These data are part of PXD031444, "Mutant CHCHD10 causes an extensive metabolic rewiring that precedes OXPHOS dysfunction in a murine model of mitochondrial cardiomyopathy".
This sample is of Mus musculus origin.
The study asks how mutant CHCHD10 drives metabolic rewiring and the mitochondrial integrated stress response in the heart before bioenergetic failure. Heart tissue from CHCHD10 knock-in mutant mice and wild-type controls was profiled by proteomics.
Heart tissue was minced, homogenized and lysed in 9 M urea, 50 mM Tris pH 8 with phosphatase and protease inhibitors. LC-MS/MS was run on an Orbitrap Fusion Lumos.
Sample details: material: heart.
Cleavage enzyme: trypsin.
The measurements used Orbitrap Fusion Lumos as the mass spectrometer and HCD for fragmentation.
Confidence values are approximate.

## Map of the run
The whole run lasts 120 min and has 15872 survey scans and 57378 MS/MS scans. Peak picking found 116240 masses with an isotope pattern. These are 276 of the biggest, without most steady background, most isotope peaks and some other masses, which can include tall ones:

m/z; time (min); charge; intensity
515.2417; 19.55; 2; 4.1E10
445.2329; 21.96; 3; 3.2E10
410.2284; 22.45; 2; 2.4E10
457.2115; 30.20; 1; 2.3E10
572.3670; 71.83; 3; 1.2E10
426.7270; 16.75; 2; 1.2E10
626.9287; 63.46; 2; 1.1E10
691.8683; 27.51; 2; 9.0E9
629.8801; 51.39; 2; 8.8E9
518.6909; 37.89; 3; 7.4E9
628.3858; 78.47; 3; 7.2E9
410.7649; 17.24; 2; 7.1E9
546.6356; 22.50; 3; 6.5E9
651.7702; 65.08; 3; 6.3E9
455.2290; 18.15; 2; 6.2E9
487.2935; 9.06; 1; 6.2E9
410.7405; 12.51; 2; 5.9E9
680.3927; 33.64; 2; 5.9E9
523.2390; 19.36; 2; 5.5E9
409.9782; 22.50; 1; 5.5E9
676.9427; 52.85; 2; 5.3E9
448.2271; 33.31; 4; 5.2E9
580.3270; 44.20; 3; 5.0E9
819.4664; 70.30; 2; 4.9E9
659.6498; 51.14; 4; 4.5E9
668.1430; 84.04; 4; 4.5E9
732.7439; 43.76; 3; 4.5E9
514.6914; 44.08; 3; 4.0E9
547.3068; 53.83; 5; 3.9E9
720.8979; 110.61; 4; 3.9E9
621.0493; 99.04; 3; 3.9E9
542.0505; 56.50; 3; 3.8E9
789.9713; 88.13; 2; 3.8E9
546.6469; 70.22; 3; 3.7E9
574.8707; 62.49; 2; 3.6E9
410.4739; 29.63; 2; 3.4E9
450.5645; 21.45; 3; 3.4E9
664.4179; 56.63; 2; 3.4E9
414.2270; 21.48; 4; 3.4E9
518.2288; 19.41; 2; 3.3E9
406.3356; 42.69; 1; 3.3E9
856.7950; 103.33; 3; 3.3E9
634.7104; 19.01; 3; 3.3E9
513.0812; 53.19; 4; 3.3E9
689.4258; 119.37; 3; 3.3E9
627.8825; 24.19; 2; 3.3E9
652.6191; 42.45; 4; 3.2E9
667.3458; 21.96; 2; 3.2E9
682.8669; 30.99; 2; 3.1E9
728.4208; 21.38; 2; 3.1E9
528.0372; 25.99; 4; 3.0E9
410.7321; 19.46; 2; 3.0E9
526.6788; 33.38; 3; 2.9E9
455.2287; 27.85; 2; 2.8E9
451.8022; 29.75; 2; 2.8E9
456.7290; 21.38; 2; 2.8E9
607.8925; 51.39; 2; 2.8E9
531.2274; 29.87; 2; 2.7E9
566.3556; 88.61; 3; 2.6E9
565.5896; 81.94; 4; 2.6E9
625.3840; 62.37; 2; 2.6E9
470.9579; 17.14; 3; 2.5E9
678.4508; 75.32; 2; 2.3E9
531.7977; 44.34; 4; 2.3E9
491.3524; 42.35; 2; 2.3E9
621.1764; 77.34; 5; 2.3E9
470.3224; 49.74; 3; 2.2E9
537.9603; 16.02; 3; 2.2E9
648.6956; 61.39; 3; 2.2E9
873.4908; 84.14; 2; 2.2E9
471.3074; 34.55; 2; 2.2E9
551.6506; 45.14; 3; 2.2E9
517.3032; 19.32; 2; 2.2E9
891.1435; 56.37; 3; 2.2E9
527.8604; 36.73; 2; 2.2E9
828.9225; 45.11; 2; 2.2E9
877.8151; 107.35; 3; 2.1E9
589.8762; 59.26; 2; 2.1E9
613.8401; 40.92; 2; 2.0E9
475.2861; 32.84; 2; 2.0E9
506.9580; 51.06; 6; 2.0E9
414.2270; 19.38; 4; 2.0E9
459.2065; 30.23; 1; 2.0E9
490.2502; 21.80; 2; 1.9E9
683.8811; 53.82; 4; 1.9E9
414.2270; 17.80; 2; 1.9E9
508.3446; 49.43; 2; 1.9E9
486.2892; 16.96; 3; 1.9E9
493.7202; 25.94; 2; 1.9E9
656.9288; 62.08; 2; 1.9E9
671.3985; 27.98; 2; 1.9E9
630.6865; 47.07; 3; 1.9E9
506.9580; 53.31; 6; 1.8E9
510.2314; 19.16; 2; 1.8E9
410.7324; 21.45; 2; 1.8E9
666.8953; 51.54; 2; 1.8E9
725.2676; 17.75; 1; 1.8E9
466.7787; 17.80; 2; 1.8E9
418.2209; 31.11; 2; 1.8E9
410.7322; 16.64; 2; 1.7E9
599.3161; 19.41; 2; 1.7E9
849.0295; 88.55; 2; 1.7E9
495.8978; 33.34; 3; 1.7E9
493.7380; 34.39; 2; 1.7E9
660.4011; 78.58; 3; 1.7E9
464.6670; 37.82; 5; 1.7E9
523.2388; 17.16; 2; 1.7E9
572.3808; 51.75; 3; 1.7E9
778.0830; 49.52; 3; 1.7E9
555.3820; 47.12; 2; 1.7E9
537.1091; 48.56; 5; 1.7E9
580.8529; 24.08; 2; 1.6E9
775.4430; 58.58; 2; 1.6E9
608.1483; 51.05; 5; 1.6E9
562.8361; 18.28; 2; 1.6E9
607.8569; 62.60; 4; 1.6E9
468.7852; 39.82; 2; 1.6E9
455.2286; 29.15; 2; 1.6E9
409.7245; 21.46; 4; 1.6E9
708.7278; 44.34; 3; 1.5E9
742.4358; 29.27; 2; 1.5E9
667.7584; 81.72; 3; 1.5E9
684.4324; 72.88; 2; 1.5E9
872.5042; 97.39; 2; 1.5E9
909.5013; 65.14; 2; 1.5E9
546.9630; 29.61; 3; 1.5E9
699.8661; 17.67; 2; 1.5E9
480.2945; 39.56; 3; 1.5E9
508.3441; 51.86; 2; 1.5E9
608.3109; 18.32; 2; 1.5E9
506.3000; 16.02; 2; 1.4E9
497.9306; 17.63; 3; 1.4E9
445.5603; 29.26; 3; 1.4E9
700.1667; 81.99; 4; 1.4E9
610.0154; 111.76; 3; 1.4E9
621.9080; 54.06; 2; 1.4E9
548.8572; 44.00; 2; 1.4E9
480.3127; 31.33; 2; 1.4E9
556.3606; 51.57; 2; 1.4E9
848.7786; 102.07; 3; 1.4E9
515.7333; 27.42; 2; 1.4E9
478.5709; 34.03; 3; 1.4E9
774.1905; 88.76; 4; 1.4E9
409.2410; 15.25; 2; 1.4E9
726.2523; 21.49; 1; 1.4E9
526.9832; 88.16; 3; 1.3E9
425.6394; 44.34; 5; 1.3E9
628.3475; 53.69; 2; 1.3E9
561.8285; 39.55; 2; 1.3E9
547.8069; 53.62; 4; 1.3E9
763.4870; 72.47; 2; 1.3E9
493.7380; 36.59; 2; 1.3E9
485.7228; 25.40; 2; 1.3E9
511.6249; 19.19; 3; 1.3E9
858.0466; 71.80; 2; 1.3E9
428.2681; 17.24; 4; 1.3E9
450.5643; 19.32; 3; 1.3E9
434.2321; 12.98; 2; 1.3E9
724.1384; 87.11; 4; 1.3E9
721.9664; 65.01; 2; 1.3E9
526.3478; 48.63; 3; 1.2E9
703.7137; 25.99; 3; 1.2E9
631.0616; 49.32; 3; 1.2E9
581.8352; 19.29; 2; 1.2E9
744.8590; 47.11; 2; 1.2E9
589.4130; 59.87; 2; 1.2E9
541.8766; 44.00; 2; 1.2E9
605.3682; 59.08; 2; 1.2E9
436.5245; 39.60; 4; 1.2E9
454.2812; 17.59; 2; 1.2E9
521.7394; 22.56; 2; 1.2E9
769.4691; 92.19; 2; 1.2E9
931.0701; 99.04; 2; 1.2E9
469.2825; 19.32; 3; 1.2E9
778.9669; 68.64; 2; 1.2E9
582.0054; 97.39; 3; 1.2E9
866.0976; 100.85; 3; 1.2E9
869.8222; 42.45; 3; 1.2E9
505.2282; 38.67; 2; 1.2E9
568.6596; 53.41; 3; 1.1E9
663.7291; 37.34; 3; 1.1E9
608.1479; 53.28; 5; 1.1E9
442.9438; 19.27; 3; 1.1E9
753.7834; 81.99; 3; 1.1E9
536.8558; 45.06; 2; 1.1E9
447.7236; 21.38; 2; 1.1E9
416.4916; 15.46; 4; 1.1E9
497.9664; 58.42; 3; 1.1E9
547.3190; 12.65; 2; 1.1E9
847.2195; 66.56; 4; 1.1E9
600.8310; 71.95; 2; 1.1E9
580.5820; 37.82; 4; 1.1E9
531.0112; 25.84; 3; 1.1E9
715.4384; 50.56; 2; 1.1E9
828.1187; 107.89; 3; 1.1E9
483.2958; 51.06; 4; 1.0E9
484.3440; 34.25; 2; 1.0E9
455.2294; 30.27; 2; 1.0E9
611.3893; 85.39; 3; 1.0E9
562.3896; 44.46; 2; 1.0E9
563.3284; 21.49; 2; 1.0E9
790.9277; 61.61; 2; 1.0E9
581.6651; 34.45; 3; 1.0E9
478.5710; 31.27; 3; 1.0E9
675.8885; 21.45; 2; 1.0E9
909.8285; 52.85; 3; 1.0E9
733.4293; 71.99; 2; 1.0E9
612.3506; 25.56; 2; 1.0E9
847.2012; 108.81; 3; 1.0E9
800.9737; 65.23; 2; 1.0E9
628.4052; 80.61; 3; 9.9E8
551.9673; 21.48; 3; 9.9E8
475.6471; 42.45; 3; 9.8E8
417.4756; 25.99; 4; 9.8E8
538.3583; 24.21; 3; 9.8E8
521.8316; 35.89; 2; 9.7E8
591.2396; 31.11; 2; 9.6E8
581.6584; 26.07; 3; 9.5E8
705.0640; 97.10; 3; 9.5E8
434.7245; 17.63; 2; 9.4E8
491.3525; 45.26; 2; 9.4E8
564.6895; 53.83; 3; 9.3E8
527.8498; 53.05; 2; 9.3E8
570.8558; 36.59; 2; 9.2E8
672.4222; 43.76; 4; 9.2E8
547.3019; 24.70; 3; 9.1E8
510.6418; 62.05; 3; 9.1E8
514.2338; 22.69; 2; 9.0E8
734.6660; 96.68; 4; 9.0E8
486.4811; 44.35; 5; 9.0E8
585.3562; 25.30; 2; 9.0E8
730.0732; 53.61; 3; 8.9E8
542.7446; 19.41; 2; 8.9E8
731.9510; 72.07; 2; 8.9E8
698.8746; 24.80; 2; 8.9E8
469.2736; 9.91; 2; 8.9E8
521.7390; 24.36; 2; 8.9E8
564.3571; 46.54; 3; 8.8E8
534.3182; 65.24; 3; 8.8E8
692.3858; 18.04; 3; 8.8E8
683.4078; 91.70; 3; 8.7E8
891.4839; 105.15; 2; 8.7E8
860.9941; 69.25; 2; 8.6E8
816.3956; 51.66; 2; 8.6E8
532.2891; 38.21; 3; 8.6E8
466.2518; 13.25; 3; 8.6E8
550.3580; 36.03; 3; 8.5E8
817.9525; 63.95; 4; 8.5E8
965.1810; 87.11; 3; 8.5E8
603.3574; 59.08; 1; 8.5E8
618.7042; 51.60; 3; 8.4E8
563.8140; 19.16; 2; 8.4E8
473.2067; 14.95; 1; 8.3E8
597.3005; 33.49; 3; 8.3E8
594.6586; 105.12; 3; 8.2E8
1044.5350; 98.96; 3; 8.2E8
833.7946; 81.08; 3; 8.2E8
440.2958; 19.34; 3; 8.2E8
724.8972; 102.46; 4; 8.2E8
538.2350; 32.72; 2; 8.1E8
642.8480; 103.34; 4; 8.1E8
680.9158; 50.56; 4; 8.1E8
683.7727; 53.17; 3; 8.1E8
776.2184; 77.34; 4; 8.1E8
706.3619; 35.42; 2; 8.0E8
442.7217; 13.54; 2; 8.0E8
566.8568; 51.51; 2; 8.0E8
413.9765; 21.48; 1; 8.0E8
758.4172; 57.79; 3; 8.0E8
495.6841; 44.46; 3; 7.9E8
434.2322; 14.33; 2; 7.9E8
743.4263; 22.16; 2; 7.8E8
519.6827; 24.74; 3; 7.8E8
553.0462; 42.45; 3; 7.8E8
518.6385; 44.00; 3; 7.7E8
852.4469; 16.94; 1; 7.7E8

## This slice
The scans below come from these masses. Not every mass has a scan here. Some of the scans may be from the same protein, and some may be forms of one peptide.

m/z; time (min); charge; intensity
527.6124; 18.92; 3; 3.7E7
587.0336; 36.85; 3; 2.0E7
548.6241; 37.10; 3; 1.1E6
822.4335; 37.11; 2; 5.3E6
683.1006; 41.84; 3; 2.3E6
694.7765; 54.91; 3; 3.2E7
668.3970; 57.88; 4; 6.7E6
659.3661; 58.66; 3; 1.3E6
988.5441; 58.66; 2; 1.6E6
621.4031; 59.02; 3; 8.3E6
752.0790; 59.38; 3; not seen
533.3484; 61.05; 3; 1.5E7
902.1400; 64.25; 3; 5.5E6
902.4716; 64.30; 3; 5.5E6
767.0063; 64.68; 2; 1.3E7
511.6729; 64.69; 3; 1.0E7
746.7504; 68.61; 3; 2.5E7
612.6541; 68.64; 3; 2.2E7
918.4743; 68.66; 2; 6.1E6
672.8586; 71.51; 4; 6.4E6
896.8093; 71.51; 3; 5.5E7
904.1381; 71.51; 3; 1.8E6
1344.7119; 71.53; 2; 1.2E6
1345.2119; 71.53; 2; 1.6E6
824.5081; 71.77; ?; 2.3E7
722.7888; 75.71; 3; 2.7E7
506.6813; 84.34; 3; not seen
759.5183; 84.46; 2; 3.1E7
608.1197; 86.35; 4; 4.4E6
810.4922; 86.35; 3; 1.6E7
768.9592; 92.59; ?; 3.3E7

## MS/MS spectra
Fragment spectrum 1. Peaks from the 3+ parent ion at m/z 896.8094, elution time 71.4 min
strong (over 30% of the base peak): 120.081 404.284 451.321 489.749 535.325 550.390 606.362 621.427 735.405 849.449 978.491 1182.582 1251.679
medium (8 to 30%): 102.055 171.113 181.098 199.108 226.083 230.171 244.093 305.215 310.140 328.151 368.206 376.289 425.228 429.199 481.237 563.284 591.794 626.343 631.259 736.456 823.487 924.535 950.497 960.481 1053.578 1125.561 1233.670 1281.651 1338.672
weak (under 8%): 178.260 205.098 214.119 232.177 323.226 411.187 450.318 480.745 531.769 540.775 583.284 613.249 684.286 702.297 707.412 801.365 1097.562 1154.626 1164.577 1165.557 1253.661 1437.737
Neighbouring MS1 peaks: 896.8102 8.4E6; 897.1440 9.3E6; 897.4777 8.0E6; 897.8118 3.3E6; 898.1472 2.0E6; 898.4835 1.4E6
Call: [TMTpro]-VMAENEFGVGVPTETSDAVK[TMTpro] (prob. 0.99)
Ion assignments:
102.055,imm(E)
120.081,imm(F)
171.113,AV internal
181.098,PT-H2O internal
199.108,PT internal
205.098,FG internal
214.119,GVG internal
226.083,EN-H2O internal
244.093,EN internal
305.215,tag ion
310.140,PTE-H2O internal
328.151,PTE internal
376.289,a1
404.284,b1
429.199,PTET internal
451.321,y1
535.325,b2
550.390,y2
606.362,b3
621.427,y3
626.343,y9++
631.259,PTETSD internal
707.412,a4
735.405,b4
736.456,y4
823.487,y5
849.449,b5
924.535,y6
950.497,a6
960.481,b6-H2O
978.491,b6
1053.578,y7
1097.562,a7
1125.561,b7
1154.626,y8
1164.577,b8-H2O
1165.557,b8-NH3
1182.582,b8
1233.670,y9-H2O
1251.679,y9
1253.661,a9
1281.651,b9
1338.672,b10
1437.737,b11

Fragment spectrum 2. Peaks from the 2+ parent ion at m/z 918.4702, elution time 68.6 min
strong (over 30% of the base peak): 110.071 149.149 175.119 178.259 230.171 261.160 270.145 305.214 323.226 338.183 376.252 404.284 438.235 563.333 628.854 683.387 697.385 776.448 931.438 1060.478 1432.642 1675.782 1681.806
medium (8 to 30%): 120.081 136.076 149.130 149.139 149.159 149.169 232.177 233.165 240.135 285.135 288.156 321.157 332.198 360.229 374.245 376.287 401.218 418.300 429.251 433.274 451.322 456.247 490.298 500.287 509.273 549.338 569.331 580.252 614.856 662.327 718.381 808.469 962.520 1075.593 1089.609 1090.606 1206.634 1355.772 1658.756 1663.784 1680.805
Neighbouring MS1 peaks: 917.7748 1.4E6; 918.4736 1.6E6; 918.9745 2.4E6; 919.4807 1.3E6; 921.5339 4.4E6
Call: [TMTpro]-VSGLDEGLMYEYR (prob. 0.90)
Ion assignments:
136.076,imm(Y)
175.119,y1
305.214,tag ion
321.157,y2-NH3
338.183,y2
376.287,a1
404.284,b1
776.448,b5
931.438,y7
962.520,b7
1060.478,y8
1075.593,b8
1206.634,b9
1432.642,y12

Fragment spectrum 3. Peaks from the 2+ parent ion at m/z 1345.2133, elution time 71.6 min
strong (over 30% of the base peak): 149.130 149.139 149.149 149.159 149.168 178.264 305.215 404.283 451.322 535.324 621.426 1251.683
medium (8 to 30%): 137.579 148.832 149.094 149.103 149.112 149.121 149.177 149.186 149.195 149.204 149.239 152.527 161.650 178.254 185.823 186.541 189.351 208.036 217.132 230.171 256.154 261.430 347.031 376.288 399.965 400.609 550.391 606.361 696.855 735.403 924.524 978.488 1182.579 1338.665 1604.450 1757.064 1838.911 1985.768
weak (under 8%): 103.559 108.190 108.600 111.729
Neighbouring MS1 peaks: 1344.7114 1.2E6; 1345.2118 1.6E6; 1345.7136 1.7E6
Call: [TMTpro]-VMAENEFGVGVPTETSDAVK[TMTpro] with an M+1 precursor (prob. 0.99)
Ion assignments:
305.215,tag ion
376.288,a1
404.283,b1
451.322,y1
535.324,b2
550.391,y2
606.361,b3
621.426,y3
735.403,b4
978.488,b6
1182.579,b8
1251.683,y9
1338.665,b10

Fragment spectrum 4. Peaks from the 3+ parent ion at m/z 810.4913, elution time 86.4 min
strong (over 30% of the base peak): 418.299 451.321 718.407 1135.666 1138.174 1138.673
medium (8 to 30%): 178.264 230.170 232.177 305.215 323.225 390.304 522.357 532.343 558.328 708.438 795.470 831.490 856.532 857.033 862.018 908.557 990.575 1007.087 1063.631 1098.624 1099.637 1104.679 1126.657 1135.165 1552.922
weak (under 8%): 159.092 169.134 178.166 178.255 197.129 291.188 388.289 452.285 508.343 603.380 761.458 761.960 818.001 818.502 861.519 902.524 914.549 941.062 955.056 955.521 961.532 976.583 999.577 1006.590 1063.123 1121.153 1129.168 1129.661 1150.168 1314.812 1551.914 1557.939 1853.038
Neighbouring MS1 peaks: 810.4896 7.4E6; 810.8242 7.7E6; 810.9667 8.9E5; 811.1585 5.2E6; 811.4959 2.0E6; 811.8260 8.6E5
Call: [TMTpro]-INADIAGRPLPVISWAK[TMTpro] (prob. 0.99)
Ion assignments:
159.092,imm(W)
305.215,tag ion
390.304,a1
418.299,b1
451.321,y1
522.357,y2
532.343,b2
558.328,b8++
603.380,b3
708.438,y3
718.407,b4
761.458,b12++
761.960,b12++ M+1
795.470,y4
818.001,b13++
818.502,b13++ M+1
831.490,b5
856.532,y13++
857.033,y13++ M+1
861.519,b14++
862.018,b14++ M+1
902.524,b6
908.557,y5
1006.590,y16++
1098.624,b8-NH3
1099.637,b8-NH3 M+1
1104.679,y7
1314.812,y9

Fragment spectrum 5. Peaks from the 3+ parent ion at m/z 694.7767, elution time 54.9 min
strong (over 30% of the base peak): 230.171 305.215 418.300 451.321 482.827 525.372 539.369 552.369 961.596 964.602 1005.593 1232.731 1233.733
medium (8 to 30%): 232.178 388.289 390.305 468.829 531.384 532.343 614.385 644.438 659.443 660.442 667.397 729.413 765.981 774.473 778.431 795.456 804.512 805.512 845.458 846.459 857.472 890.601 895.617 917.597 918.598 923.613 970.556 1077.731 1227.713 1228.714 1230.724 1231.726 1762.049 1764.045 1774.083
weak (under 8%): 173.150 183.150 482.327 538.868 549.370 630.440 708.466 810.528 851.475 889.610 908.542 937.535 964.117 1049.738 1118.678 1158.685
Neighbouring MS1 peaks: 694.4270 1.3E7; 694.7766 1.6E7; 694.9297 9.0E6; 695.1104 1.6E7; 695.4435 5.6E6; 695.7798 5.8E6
Call: [TMTpro]-LNK[TMTpro]IPIQDTK[TMTpro] (prob. 0.99)
Ion assignments:
305.215,tag ion
390.305,a1
418.300,b1
451.321,y1
482.827,b3++
532.343,b2
539.369,b4++
552.369,y2
644.438,b6++
660.442,NK[TMTpro]I internal
667.397,y3
708.466,b7++
765.981,b8++
778.431,y4-NH3
795.456,y4
908.542,y5
1005.593,y6
1049.738,a4
1077.731,b4
1118.678,y7

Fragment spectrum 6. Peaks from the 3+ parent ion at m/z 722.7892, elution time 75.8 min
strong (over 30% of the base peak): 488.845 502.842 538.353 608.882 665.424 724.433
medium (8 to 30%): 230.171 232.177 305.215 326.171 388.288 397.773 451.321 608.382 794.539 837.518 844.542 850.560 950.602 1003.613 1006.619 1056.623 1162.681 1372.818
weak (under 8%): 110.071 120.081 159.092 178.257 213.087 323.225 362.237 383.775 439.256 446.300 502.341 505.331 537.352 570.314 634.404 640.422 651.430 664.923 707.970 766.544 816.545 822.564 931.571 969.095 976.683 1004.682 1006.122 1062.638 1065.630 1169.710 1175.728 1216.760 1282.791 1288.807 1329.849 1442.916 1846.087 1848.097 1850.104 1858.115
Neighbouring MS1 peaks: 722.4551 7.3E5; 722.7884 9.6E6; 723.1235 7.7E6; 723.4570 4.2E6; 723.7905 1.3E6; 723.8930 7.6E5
Call: [TMTpro]-GK[TMTpro]PIPDIIWSK[TMTpro] (prob. 0.99)
Ion assignments:
159.092,imm(W)
213.087,PD internal
305.215,tag ion
326.171,IPD internal
362.237,b1
397.773,b2++
439.256,IPDI internal
446.300,b3++
451.321,y1
502.842,b4++
538.353,y2
608.882,b6++
665.424,b7++
724.433,y3
766.544,a2
794.539,b2
837.518,y4
950.602,y5
976.683,a4
1004.682,b4
1065.630,y6
1162.681,y7
1216.760,b6
1329.849,b7
1372.818,y9
1442.916,b8

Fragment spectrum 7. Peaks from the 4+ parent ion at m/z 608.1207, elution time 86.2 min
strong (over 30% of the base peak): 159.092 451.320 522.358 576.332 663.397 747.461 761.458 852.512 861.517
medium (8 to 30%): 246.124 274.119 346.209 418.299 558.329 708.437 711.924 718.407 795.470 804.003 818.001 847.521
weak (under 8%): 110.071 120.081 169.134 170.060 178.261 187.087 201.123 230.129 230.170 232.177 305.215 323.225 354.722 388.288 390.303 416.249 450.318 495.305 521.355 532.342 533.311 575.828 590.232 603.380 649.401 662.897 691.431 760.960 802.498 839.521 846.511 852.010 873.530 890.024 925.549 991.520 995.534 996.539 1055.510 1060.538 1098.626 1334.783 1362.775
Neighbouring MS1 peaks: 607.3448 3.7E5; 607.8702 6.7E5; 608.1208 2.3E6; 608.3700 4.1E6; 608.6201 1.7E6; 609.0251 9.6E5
The same neutral mass as scan 4, in a different charge state and at about the same time. Recurring here: scan 4's b8++, b12++, b13++, b14++, y1, y2, y3 and y4.
Call: [TMTpro]-INADIAGRPLPVISWAK[TMTpro] (prob. 0.99)
Ion assignments:
159.092,imm(W)
201.123,IS internal
246.124,SW-CO internal
274.119,SW internal
305.215,tag ion
346.209,y3-NH3++
354.722,y3++
390.303,a1
418.299,b1
451.320,y1
495.305,y6-H2O++
522.358,y2
532.342,b2
558.329,b8++
603.380,b3
649.401,y9-NH3++
663.397,b10++
708.437,y3
711.924,b11++
718.407,b4
761.458,b12++
795.470,y4
818.001,b13++
847.521,y13-H2O++
852.512,b14-H2O++
861.517,b14++
1098.626,b8-NH3

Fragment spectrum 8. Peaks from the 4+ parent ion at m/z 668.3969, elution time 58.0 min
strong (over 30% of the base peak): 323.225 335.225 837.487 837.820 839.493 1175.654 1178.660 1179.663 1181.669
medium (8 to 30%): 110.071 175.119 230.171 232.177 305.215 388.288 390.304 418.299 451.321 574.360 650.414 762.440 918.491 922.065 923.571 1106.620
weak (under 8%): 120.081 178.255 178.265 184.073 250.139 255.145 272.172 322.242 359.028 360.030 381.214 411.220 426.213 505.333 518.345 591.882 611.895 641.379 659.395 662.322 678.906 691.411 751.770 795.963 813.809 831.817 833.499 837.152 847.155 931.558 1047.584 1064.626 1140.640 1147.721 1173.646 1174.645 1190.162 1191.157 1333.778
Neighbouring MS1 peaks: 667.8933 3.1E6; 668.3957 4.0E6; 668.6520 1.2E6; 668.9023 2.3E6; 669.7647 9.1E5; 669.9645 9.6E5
Call: [TMTpro]-ISWVK[TMTpro]DGEPLK[TMTpro]QTTR (prob. 0.90)
Ion assignments:
175.119,y1
305.215,tag ion
390.304,a1
418.299,b1
505.333,b2
574.360,y7++
611.895,b5++
691.411,b3
751.770,y14+++
762.440,b8++
1147.721,y7
1333.778,y9

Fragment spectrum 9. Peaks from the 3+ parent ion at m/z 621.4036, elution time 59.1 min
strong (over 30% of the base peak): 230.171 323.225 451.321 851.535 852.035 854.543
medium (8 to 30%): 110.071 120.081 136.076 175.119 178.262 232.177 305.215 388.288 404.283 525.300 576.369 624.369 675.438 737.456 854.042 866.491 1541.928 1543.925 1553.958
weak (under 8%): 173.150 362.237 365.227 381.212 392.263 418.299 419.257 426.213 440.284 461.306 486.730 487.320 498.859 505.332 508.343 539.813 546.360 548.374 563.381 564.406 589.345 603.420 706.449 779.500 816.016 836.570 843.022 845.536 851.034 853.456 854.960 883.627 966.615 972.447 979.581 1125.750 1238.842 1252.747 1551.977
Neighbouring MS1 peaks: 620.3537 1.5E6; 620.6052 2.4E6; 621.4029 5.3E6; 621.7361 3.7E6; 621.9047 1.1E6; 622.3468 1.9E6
Call: [TMTpro]-GYVIELK[TMTpro]K[TMTpro] (prob. 0.99)
Ion assignments:
136.076,imm(Y)
305.215,tag ion
362.237,b1
451.321,y1
498.859,y3++
525.300,b2
563.381,y4++
624.369,b3
675.438,ELK[TMTpro] internal
706.449,b7++
737.456,b4
866.491,b5
883.627,y2
979.581,b6
1125.750,y4
1238.842,y5

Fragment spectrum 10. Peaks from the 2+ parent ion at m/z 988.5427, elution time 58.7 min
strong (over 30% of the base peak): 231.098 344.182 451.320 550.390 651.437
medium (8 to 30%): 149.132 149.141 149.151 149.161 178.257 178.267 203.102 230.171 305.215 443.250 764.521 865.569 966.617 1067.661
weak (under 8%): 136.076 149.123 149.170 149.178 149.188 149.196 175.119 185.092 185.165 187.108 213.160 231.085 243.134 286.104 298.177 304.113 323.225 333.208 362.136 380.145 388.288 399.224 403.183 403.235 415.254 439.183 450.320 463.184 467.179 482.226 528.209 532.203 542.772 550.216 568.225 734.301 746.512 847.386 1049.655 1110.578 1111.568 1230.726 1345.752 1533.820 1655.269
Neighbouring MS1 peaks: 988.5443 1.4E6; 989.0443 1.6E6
Call: TEIVSTDYTTTLTVK[TMTpro] (prob. 0.99)
Ion assignments:
136.076,imm(Y)
185.165,IV-CO internal
187.108,VS internal
203.102,a2
213.160,IV internal
231.098,b2
243.134,EI internal
286.104,STD-H2O internal
304.113,STD internal
305.215,tag ion
344.182,b3
362.136,TDY-H2O internal
380.145,TDY internal
403.183,VSTD internal
415.254,a4
443.250,b4
451.320,y1
467.179,STDY internal
550.390,y2
651.437,y3
746.512,y4-H2O
764.521,y4
865.569,y5
966.617,y6
1049.655,y7-H2O
1067.661,y7
1230.726,y8
1345.752,y9

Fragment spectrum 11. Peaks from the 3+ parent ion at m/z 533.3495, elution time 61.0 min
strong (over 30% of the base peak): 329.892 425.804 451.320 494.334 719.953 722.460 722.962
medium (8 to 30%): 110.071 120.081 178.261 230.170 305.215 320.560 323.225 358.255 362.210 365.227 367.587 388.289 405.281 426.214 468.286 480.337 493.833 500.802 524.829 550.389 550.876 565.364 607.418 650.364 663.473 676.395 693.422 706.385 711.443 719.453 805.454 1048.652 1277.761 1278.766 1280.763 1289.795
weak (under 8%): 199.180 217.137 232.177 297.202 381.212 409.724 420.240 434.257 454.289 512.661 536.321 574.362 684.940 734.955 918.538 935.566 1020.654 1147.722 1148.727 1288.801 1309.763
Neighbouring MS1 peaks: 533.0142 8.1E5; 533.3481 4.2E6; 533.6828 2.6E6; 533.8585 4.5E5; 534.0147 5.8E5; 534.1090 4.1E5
Call: [TMTpro]-FRDVIIVK[TMTpro] (prob. 0.95)
Ion assignments:
120.081,imm(F)
305.215,tag ion
362.210,b3++
451.320,y1
468.286,b5++
524.829,b6++
550.389,y2
574.362,b7++
663.473,y3
706.385,b3-NH3
805.454,b4-NH3
918.538,b5-NH3
935.566,b5
1020.654,a6
1048.652,b6
1147.722,b7
1148.727,b7 M+1

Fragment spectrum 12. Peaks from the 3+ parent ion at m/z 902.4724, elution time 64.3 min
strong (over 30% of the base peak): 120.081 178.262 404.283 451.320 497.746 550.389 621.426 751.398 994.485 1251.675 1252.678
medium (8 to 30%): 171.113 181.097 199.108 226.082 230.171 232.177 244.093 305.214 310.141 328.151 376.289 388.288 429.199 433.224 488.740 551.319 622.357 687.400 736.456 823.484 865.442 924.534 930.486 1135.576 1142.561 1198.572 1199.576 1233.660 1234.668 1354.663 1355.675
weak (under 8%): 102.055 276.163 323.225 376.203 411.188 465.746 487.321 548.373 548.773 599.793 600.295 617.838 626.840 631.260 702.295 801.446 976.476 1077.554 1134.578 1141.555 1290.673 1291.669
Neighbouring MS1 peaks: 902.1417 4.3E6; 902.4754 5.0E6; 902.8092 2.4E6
Call: [TMTpro]-VM[Oxidation]AENEFGVGVPTETSDAVK[TMTpro] with an M+1 precursor (prob. 0.99)
Ion assignments:
102.055,imm(E)
120.081,imm(F)
171.113,AV internal
181.097,PT-H2O internal
199.108,PT internal
226.082,EN-H2O internal
244.093,EN internal
305.214,tag ion
310.141,PTE-H2O internal
328.151,PTE internal
376.289,a1
404.283,b1
429.199,PTET internal
451.320,y1
487.321,b2-CH4SO
550.389,y2
551.319,b2
621.426,y3
622.357,b3
631.260,PTETSD internal
687.400,b4-CH4SO
736.456,y4
751.398,b4
801.446,b5-CH4SO
823.484,y5
865.442,b5
924.534,y6
930.486,b6-CH4SO
976.476,b6-H2O
994.485,b6
1077.554,y18++
1134.578,b8-CH4SO
1135.576,b8-CH4SO M+1
1141.555,b7
1142.561,y19-NH3++
1198.572,b8
1199.576,b8 M+1
1233.660,y9-H2O
1234.668,y9-H2O M+1
1251.675,y9
1252.678,y9 M+1
1290.673,b10-CH4SO
1291.669,b10-CH4SO M+1
1354.663,b10
1355.675,b10 M+1

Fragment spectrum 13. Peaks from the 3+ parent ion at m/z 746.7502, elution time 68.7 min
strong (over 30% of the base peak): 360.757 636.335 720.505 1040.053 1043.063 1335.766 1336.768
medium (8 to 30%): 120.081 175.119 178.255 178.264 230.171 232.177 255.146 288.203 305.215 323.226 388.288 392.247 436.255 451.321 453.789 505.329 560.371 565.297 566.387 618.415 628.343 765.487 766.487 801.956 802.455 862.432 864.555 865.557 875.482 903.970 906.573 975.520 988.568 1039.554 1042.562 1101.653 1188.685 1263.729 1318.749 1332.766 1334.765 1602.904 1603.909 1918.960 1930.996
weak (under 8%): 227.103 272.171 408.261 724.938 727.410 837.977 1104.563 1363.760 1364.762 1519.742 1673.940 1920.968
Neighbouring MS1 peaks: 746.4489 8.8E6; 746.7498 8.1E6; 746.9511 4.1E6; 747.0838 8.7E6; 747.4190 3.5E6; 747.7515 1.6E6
Call: [TMTpro]-MEAPEIELDADLRK[TMTpro] (prob. 0.99)
Ion assignments:
305.215,tag ion
360.757,y3++
408.261,a1
436.255,b1
451.321,y1
453.789,y5++
565.297,b2
636.335,b3
720.505,y3
801.956,y11++
802.455,y11++ M+1
862.432,b5
906.573,y5
975.520,b6
1104.563,b7
1263.729,y8
1602.904,y11
1603.909,y11 M+1
1673.940,y12
Further peaks fit a co-eluting peptide: [TMTpro]-SILFVPTSAPR [z=2] - y1 175.119, y2 272.171, b2 505.329, b3 618.415, y6 628.343, y7 727.410, b4 765.487, b5 864.555

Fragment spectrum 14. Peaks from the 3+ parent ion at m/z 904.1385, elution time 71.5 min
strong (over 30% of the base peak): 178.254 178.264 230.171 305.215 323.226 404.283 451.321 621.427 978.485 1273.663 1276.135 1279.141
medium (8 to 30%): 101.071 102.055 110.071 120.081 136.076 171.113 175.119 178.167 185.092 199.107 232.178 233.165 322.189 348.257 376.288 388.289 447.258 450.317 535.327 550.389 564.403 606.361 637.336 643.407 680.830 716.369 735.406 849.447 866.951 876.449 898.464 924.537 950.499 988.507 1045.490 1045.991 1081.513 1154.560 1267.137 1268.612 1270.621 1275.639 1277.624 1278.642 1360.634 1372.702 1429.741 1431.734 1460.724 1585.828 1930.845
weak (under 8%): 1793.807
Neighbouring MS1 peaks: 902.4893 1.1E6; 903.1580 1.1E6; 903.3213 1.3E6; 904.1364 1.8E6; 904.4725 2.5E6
Relative to scan 1, this peptide measures about 21.99 Da heavier. The peaks in common include scan 1's b3, b4, b5, b6, y1, y2, y3 and y6. Shifted by that mass, divided by the ion's charge: scan 1's y9 to 1273.663, y9++ to 637.336.
Call: [TMTpro]-VMAENEFGVGVPTETSDAVK[TMTpro] with a sodium ion in place of a proton (+21.982 Da) (unlocalised) (prob. 0.90)
Ion assignments:
102.055,imm(E)
120.081,imm(F)
305.215,tag ion
376.288,a1
404.283,b1
451.321,y1
535.327,b2
550.389,y2
606.361,b3
621.427,y3
637.336,y9++
735.406,b4
849.447,b5
866.951,y14++
898.464,parent-NH3+++
924.537,y6
950.499,a6
978.485,b6
988.507,y16++
1273.663,y9
1372.702,y10
1429.741,y11
1585.828,y13

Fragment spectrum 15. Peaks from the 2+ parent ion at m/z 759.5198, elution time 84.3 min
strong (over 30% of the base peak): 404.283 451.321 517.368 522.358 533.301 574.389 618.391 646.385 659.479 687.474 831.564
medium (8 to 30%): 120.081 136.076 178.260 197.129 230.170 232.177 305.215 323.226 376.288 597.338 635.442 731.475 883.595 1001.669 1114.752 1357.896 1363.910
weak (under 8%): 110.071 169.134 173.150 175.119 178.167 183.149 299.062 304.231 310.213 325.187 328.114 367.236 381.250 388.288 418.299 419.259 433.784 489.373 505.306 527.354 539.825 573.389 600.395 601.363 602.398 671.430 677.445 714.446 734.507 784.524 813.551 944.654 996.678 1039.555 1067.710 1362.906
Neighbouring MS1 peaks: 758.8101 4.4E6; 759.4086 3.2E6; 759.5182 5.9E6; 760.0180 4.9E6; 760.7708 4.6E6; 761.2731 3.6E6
Call: [TMTpro]-VLGIPVIAK[TMTpro] (prob. 0.99)
Ion assignments:
169.134,PV-CO internal
197.129,PV internal
305.215,tag ion
310.213,IPV internal
367.236,GIPV internal
376.288,a1
381.250,LGIP internal
404.283,b1
451.321,y1
489.373,a2
517.368,b2
522.358,y2
574.389,b3
635.442,y3
659.479,a4
687.474,b4
734.507,y4
784.524,b5
831.564,y5
883.595,b6
944.654,y6
996.678,b7
1001.669,y7
1067.710,b8
1114.752,y8

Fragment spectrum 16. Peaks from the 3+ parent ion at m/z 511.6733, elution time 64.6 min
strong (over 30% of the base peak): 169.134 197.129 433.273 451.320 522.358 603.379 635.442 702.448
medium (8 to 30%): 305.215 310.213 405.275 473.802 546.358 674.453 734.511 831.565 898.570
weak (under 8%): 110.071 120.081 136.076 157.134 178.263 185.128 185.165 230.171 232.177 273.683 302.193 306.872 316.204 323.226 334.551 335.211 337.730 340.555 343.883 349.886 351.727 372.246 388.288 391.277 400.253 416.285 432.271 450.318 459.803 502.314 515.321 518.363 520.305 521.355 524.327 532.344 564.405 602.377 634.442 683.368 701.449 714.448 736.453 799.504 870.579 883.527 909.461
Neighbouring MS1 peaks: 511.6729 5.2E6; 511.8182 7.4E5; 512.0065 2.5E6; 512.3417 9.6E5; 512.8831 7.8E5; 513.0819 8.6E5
Call: [TMTpro]-QLGVPVIAK[TMTpro] (prob. 0.99)
Ion assignments:
157.134,IA-CO internal
169.134,VP-CO internal
185.128,IA internal
197.129,VP internal
305.215,tag ion
310.213,PVI internal
405.275,a1
416.285,y5++
433.273,b1
451.320,y1
518.363,a2
522.358,y2
546.358,b2
603.379,b3
635.442,y3
674.453,a4
702.448,b4
734.511,y4
799.504,b5
831.565,y5
870.579,a6
898.570,b6

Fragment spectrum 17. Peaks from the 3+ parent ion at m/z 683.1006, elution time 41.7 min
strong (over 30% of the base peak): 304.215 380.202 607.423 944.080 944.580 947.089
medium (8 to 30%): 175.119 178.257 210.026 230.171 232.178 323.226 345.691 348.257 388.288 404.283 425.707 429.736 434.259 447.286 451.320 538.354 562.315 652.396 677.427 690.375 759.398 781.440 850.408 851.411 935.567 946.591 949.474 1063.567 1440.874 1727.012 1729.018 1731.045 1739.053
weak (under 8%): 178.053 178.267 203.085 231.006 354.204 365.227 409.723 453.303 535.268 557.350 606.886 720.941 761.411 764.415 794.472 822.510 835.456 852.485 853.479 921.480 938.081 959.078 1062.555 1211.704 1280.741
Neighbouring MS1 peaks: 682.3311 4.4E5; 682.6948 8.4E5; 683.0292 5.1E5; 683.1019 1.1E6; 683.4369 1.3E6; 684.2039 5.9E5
Call: [TMTpro]-VK[TMTpro]NYVIDK[TMTpro]R (prob. 0.99)
Ion assignments:
175.119,y1
304.215,y2++
404.283,b1
557.350,b4++
606.886,b5++
607.423,y2
677.427,parent-NH3+++
720.941,b7++
822.510,y8++
1211.704,y7
1440.874,b7
Further peaks fit a co-eluting peptide: [TMTpro]-EQQC[Carbamidomethyl]VIMAENSK[TMTpro] [z=3] - y1 451.320, y2 538.354, b2 562.315, y3 652.396, b3 690.375, y4 781.440, b4 850.408, b5 949.474, b6 1062.555

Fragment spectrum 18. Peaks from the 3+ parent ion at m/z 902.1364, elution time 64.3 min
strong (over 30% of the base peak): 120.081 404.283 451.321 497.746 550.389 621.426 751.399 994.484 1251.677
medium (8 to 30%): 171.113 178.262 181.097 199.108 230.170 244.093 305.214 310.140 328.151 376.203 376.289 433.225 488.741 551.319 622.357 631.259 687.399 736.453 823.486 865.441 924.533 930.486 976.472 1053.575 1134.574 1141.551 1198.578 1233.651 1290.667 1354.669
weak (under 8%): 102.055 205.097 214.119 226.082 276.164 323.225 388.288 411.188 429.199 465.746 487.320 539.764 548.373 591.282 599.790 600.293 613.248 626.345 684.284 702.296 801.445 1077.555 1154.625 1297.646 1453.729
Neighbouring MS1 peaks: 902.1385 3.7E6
Against scan 1, this peptide measures about 15.98 Da heavier. The peaks in common include scan 1's y3, y4, y5, y6, y7, y8, y9 and y9++. Moved by the same mass: that scan's b2 to 551.319, b3 to 622.357, b4 to 751.399, b5 to 865.441, b6 to 994.484.
Call: [TMTpro]-VM[Oxidation]AENEFGVGVPTETSDAVK[TMTpro] (prob. 0.99)
Ion assignments:
102.055,imm(E)
120.081,imm(F)
171.113,AV internal
181.097,PT-H2O internal
199.108,PT internal
205.097,FG internal
214.119,GVG internal
226.082,EN-H2O internal
244.093,EN internal
305.214,tag ion
310.140,PTE-H2O internal
328.151,PTE internal
376.289,a1
404.283,b1
429.199,PTET internal
451.321,y1
487.320,b2-CH4SO
550.389,y2
551.319,b2
621.426,y3
622.357,b3
626.345,y9++
631.259,PTETSD internal
687.399,b4-CH4SO
736.453,y4
751.399,b4
801.445,b5-CH4SO
823.486,y5
865.441,b5
924.533,y6
930.486,b6-CH4SO
976.472,b6-H2O
994.484,b6
1053.575,y7
1077.555,y18++
1134.574,b8-CH4SO
1141.551,b7
1154.625,y8
1198.578,b8
1233.651,b9-CH4SO
1251.677,y9
1290.667,b10-CH4SO
1297.646,b9
1354.669,b10
1453.729,b11

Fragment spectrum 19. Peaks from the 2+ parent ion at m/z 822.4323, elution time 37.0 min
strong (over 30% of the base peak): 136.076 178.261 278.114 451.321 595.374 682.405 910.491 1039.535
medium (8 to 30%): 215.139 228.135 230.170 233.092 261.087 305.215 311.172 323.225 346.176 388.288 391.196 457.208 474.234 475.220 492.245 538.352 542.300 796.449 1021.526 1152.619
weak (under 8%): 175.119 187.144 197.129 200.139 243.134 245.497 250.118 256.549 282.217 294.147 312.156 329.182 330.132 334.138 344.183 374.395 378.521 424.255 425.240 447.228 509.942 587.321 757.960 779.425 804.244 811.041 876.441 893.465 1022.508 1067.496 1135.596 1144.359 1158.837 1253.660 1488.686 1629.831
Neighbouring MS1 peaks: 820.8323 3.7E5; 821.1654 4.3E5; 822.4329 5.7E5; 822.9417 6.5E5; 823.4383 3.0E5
Call: YNLTLENNSGSK[TMTpro] (prob. 0.99)
Ion assignments:
136.076,imm(Y)
187.144,LT-CO internal
197.129,LT-H2O internal
200.139,NL-CO internal
215.139,LT internal
228.135,NL internal
243.134,LE internal
250.118,a2
261.087,b2-NH3
278.114,b2
305.215,tag ion
311.172,NLT-H2O internal
329.182,NLT internal
344.183,TLE internal
391.196,b3
451.321,y1
474.234,b4-H2O
475.220,b4-NH3
492.245,b4
538.352,y2
587.321,b5-H2O
595.374,y3
682.405,y4
779.425,y5-NH3
796.449,y5
893.465,y6-NH3
910.491,y6
1021.526,y7-H2O
1022.508,y7-NH3
1039.535,y7
1135.596,y8-NH3
1152.619,y8
1253.660,y9

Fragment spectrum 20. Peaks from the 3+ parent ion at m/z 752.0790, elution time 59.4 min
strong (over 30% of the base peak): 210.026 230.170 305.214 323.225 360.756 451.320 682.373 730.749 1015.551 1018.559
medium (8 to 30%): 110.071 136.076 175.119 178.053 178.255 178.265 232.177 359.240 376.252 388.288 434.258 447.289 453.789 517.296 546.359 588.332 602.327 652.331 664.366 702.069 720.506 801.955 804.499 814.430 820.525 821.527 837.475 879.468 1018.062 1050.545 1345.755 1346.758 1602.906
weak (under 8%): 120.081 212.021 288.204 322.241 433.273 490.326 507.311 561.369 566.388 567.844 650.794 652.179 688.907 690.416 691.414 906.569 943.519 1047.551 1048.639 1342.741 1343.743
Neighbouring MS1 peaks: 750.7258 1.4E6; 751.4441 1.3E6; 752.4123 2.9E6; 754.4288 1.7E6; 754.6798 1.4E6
Compared with scan 13, this peptide measures about 15.99 Da heavier. Shared peaks include scan 13's y1, y3, y3++, y5, y5++, y11 and y11++. Moved by the same mass: that scan's b3 to 652.331.
Call: [TMTpro]-M[Oxidation]EAPEIELDADLRK[TMTpro] (prob. 0.99)
Ion assignments:
305.214,tag ion
360.756,y3++
451.320,y1
453.789,y5++
517.296,b2-CH4SO
567.844,y7++
588.332,b3-CH4SO
652.331,b3
688.907,y9++
720.506,y3
730.749,parent-CH4SO+++
801.955,y11++
814.430,b5-CH4SO
837.475,y12++
906.569,y5
1602.906,y11

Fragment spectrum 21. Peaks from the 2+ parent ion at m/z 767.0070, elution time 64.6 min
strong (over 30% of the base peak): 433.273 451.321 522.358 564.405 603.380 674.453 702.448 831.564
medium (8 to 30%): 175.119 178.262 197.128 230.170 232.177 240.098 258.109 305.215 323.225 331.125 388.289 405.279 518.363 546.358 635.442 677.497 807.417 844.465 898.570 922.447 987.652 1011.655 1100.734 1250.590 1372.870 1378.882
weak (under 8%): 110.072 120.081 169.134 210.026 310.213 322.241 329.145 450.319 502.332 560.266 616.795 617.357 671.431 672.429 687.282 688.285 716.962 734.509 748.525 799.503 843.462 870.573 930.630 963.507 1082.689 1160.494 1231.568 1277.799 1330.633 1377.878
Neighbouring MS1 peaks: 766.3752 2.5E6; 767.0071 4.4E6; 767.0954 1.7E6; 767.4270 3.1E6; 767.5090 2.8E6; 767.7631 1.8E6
The same neutral mass as scan 16, in a different charge state and at about the same time. The peaks in common include scan 16's b4, b5, b6, y1, y2, y3, y4 and y5.
Call: [TMTpro]-QLGVPVIAK[TMTpro] (prob. 0.99)
Ion assignments:
169.134,VP-CO internal
197.128,VP internal
305.215,tag ion
310.213,PVI internal
405.279,a1
433.273,b1
451.321,y1
518.363,a2
522.358,y2
546.358,b2
603.380,b3
635.442,y3
674.453,a4
702.448,b4
734.509,y4
799.503,b5
831.564,y5
870.573,a6
898.570,b6
930.630,y6
987.652,y7
1011.655,b7
1082.689,b8
1100.734,y8

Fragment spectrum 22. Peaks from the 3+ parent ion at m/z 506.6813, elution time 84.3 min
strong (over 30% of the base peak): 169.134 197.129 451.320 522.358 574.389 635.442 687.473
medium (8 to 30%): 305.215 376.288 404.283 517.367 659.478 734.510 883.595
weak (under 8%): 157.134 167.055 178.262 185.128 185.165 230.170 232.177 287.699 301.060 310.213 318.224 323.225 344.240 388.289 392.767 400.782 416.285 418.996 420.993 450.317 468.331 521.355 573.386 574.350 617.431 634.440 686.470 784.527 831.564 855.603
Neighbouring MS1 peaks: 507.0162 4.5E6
The same neutral mass as scan 15, in a different charge state and at about the same time. Recurring here: that scan's b4, b5, b6, y1, y2, y3, y4 and y5.
Call: [TMTpro]-VLGIPVIAK[TMTpro] (prob. 0.99)
Ion assignments:
157.134,IA-CO internal
169.134,PV-CO internal
185.128,IA internal
197.129,PV internal
305.215,tag ion
310.213,IPV internal
318.224,y3++
376.288,a1
404.283,b1
416.285,y5++
451.320,y1
517.367,b2
522.358,y2
574.389,b3
617.431,y3-H2O
635.442,y3
659.478,a4
687.473,b4
734.510,y4
784.527,b5
831.564,y5
855.603,a6
883.595,b6

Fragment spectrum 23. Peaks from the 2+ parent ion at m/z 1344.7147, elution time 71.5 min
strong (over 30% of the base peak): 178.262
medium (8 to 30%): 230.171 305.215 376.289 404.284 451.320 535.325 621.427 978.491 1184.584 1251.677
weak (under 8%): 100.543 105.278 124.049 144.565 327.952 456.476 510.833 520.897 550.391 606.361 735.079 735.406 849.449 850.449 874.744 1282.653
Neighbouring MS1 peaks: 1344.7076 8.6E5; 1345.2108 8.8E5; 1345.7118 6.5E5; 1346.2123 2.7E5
The same neutral mass as scan 1, at another charge and at about the same time. Shared peaks include that scan's b3, b4, b5, b6, y1, y2, y3 and y9.
Call: [TMTpro]-VMAENEFGVGVPTETSDAVK[TMTpro] (prob. 0.99)
Ion assignments:
305.215,tag ion
376.289,a1
404.284,b1
451.320,y1
535.325,b2
550.391,y2
606.361,b3
621.427,y3
735.406,b4
849.449,b5
978.491,b6
1251.677,y9

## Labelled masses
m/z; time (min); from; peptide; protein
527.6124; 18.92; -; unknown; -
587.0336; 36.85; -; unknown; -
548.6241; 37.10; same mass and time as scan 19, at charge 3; YNLTLENNSGSK[TMTpro]; Ttn
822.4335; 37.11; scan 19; YNLTLENNSGSK[TMTpro]; Ttn
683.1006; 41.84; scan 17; [TMTpro]-VK[TMTpro]NYVIDK[TMTpro]R; Ttn
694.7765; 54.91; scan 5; [TMTpro]-LNK[TMTpro]IPIQDTK[TMTpro]; Ttn
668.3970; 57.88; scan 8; [TMTpro]-ISWVK[TMTpro]DGEPLK[TMTpro]QTTR; Ttn
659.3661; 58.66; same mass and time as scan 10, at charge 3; TEIVSTDYTTTLTVK[TMTpro]; Ttn
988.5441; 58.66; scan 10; TEIVSTDYTTTLTVK[TMTpro]; Ttn
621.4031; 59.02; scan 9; [TMTpro]-GYVIELK[TMTpro]K[TMTpro]; Ttn
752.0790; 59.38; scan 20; [TMTpro]-M[Oxidation]EAPEIELDADLRK[TMTpro]; Ttn
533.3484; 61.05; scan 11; [TMTpro]-FRDVIIVK[TMTpro]; Ttn
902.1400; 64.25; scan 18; [TMTpro]-VM[Oxidation]AENEFGVGVPTETSDAVK[TMTpro]; Ttn
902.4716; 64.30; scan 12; [TMTpro]-VM[Oxidation]AENEFGVGVPTETSDAVK[TMTpro] with an M+1 precursor; Ttn
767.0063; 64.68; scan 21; [TMTpro]-QLGVPVIAK[TMTpro]; Ttn
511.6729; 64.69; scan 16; [TMTpro]-QLGVPVIAK[TMTpro]; Ttn
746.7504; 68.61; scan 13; [TMTpro]-MEAPEIELDADLRK[TMTpro]; Ttn
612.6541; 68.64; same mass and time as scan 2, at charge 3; [TMTpro]-VSGLDEGLMYEYR; Ttn
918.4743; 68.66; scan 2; [TMTpro]-VSGLDEGLMYEYR; Ttn
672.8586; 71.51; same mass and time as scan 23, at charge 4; [TMTpro]-VMAENEFGVGVPTETSDAVK[TMTpro]; Ttn
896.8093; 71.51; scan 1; [TMTpro]-VMAENEFGVGVPTETSDAVK[TMTpro]; Ttn
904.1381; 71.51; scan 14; [TMTpro]-VMAENEFGVGVPTETSDAVK[TMTpro] with a sodium ion in place of a proton (+21.982 Da) (unlocalised); Ttn
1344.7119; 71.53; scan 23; [TMTpro]-VMAENEFGVGVPTETSDAVK[TMTpro]; Ttn
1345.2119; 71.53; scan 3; [TMTpro]-VMAENEFGVGVPTETSDAVK[TMTpro] with an M+1 precursor; Ttn
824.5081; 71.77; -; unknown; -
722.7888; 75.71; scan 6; [TMTpro]-GK[TMTpro]PIPDIIWSK[TMTpro]; Ttn
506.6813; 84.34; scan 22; [TMTpro]-VLGIPVIAK[TMTpro]; Ttn
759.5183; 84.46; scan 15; [TMTpro]-VLGIPVIAK[TMTpro]; Ttn
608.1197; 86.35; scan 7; [TMTpro]-INADIAGRPLPVISWAK[TMTpro]; Ttn
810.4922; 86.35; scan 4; [TMTpro]-INADIAGRPLPVISWAK[TMTpro]; Ttn
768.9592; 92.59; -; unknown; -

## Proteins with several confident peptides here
- Scans 1, 2, 3, 4, 5, 6, 7, 8, 9, 10, 11, 12, 13, 14, 15, 16, 17, 18, 19, 20, 21, 22 and 23: 14 peptides of Titin (Ttn, A2ASS6). These scans cover residues 25936-25944, 25978-25997, 26087-26095, 26132-26146, 26343-26352, 26522-26532, 26825-26832, 26891-26904, 26965-26976, 27170-27178, 27437-27449, 27584-27591, 27598-27614 and 27625-27639 of its 35213 residues.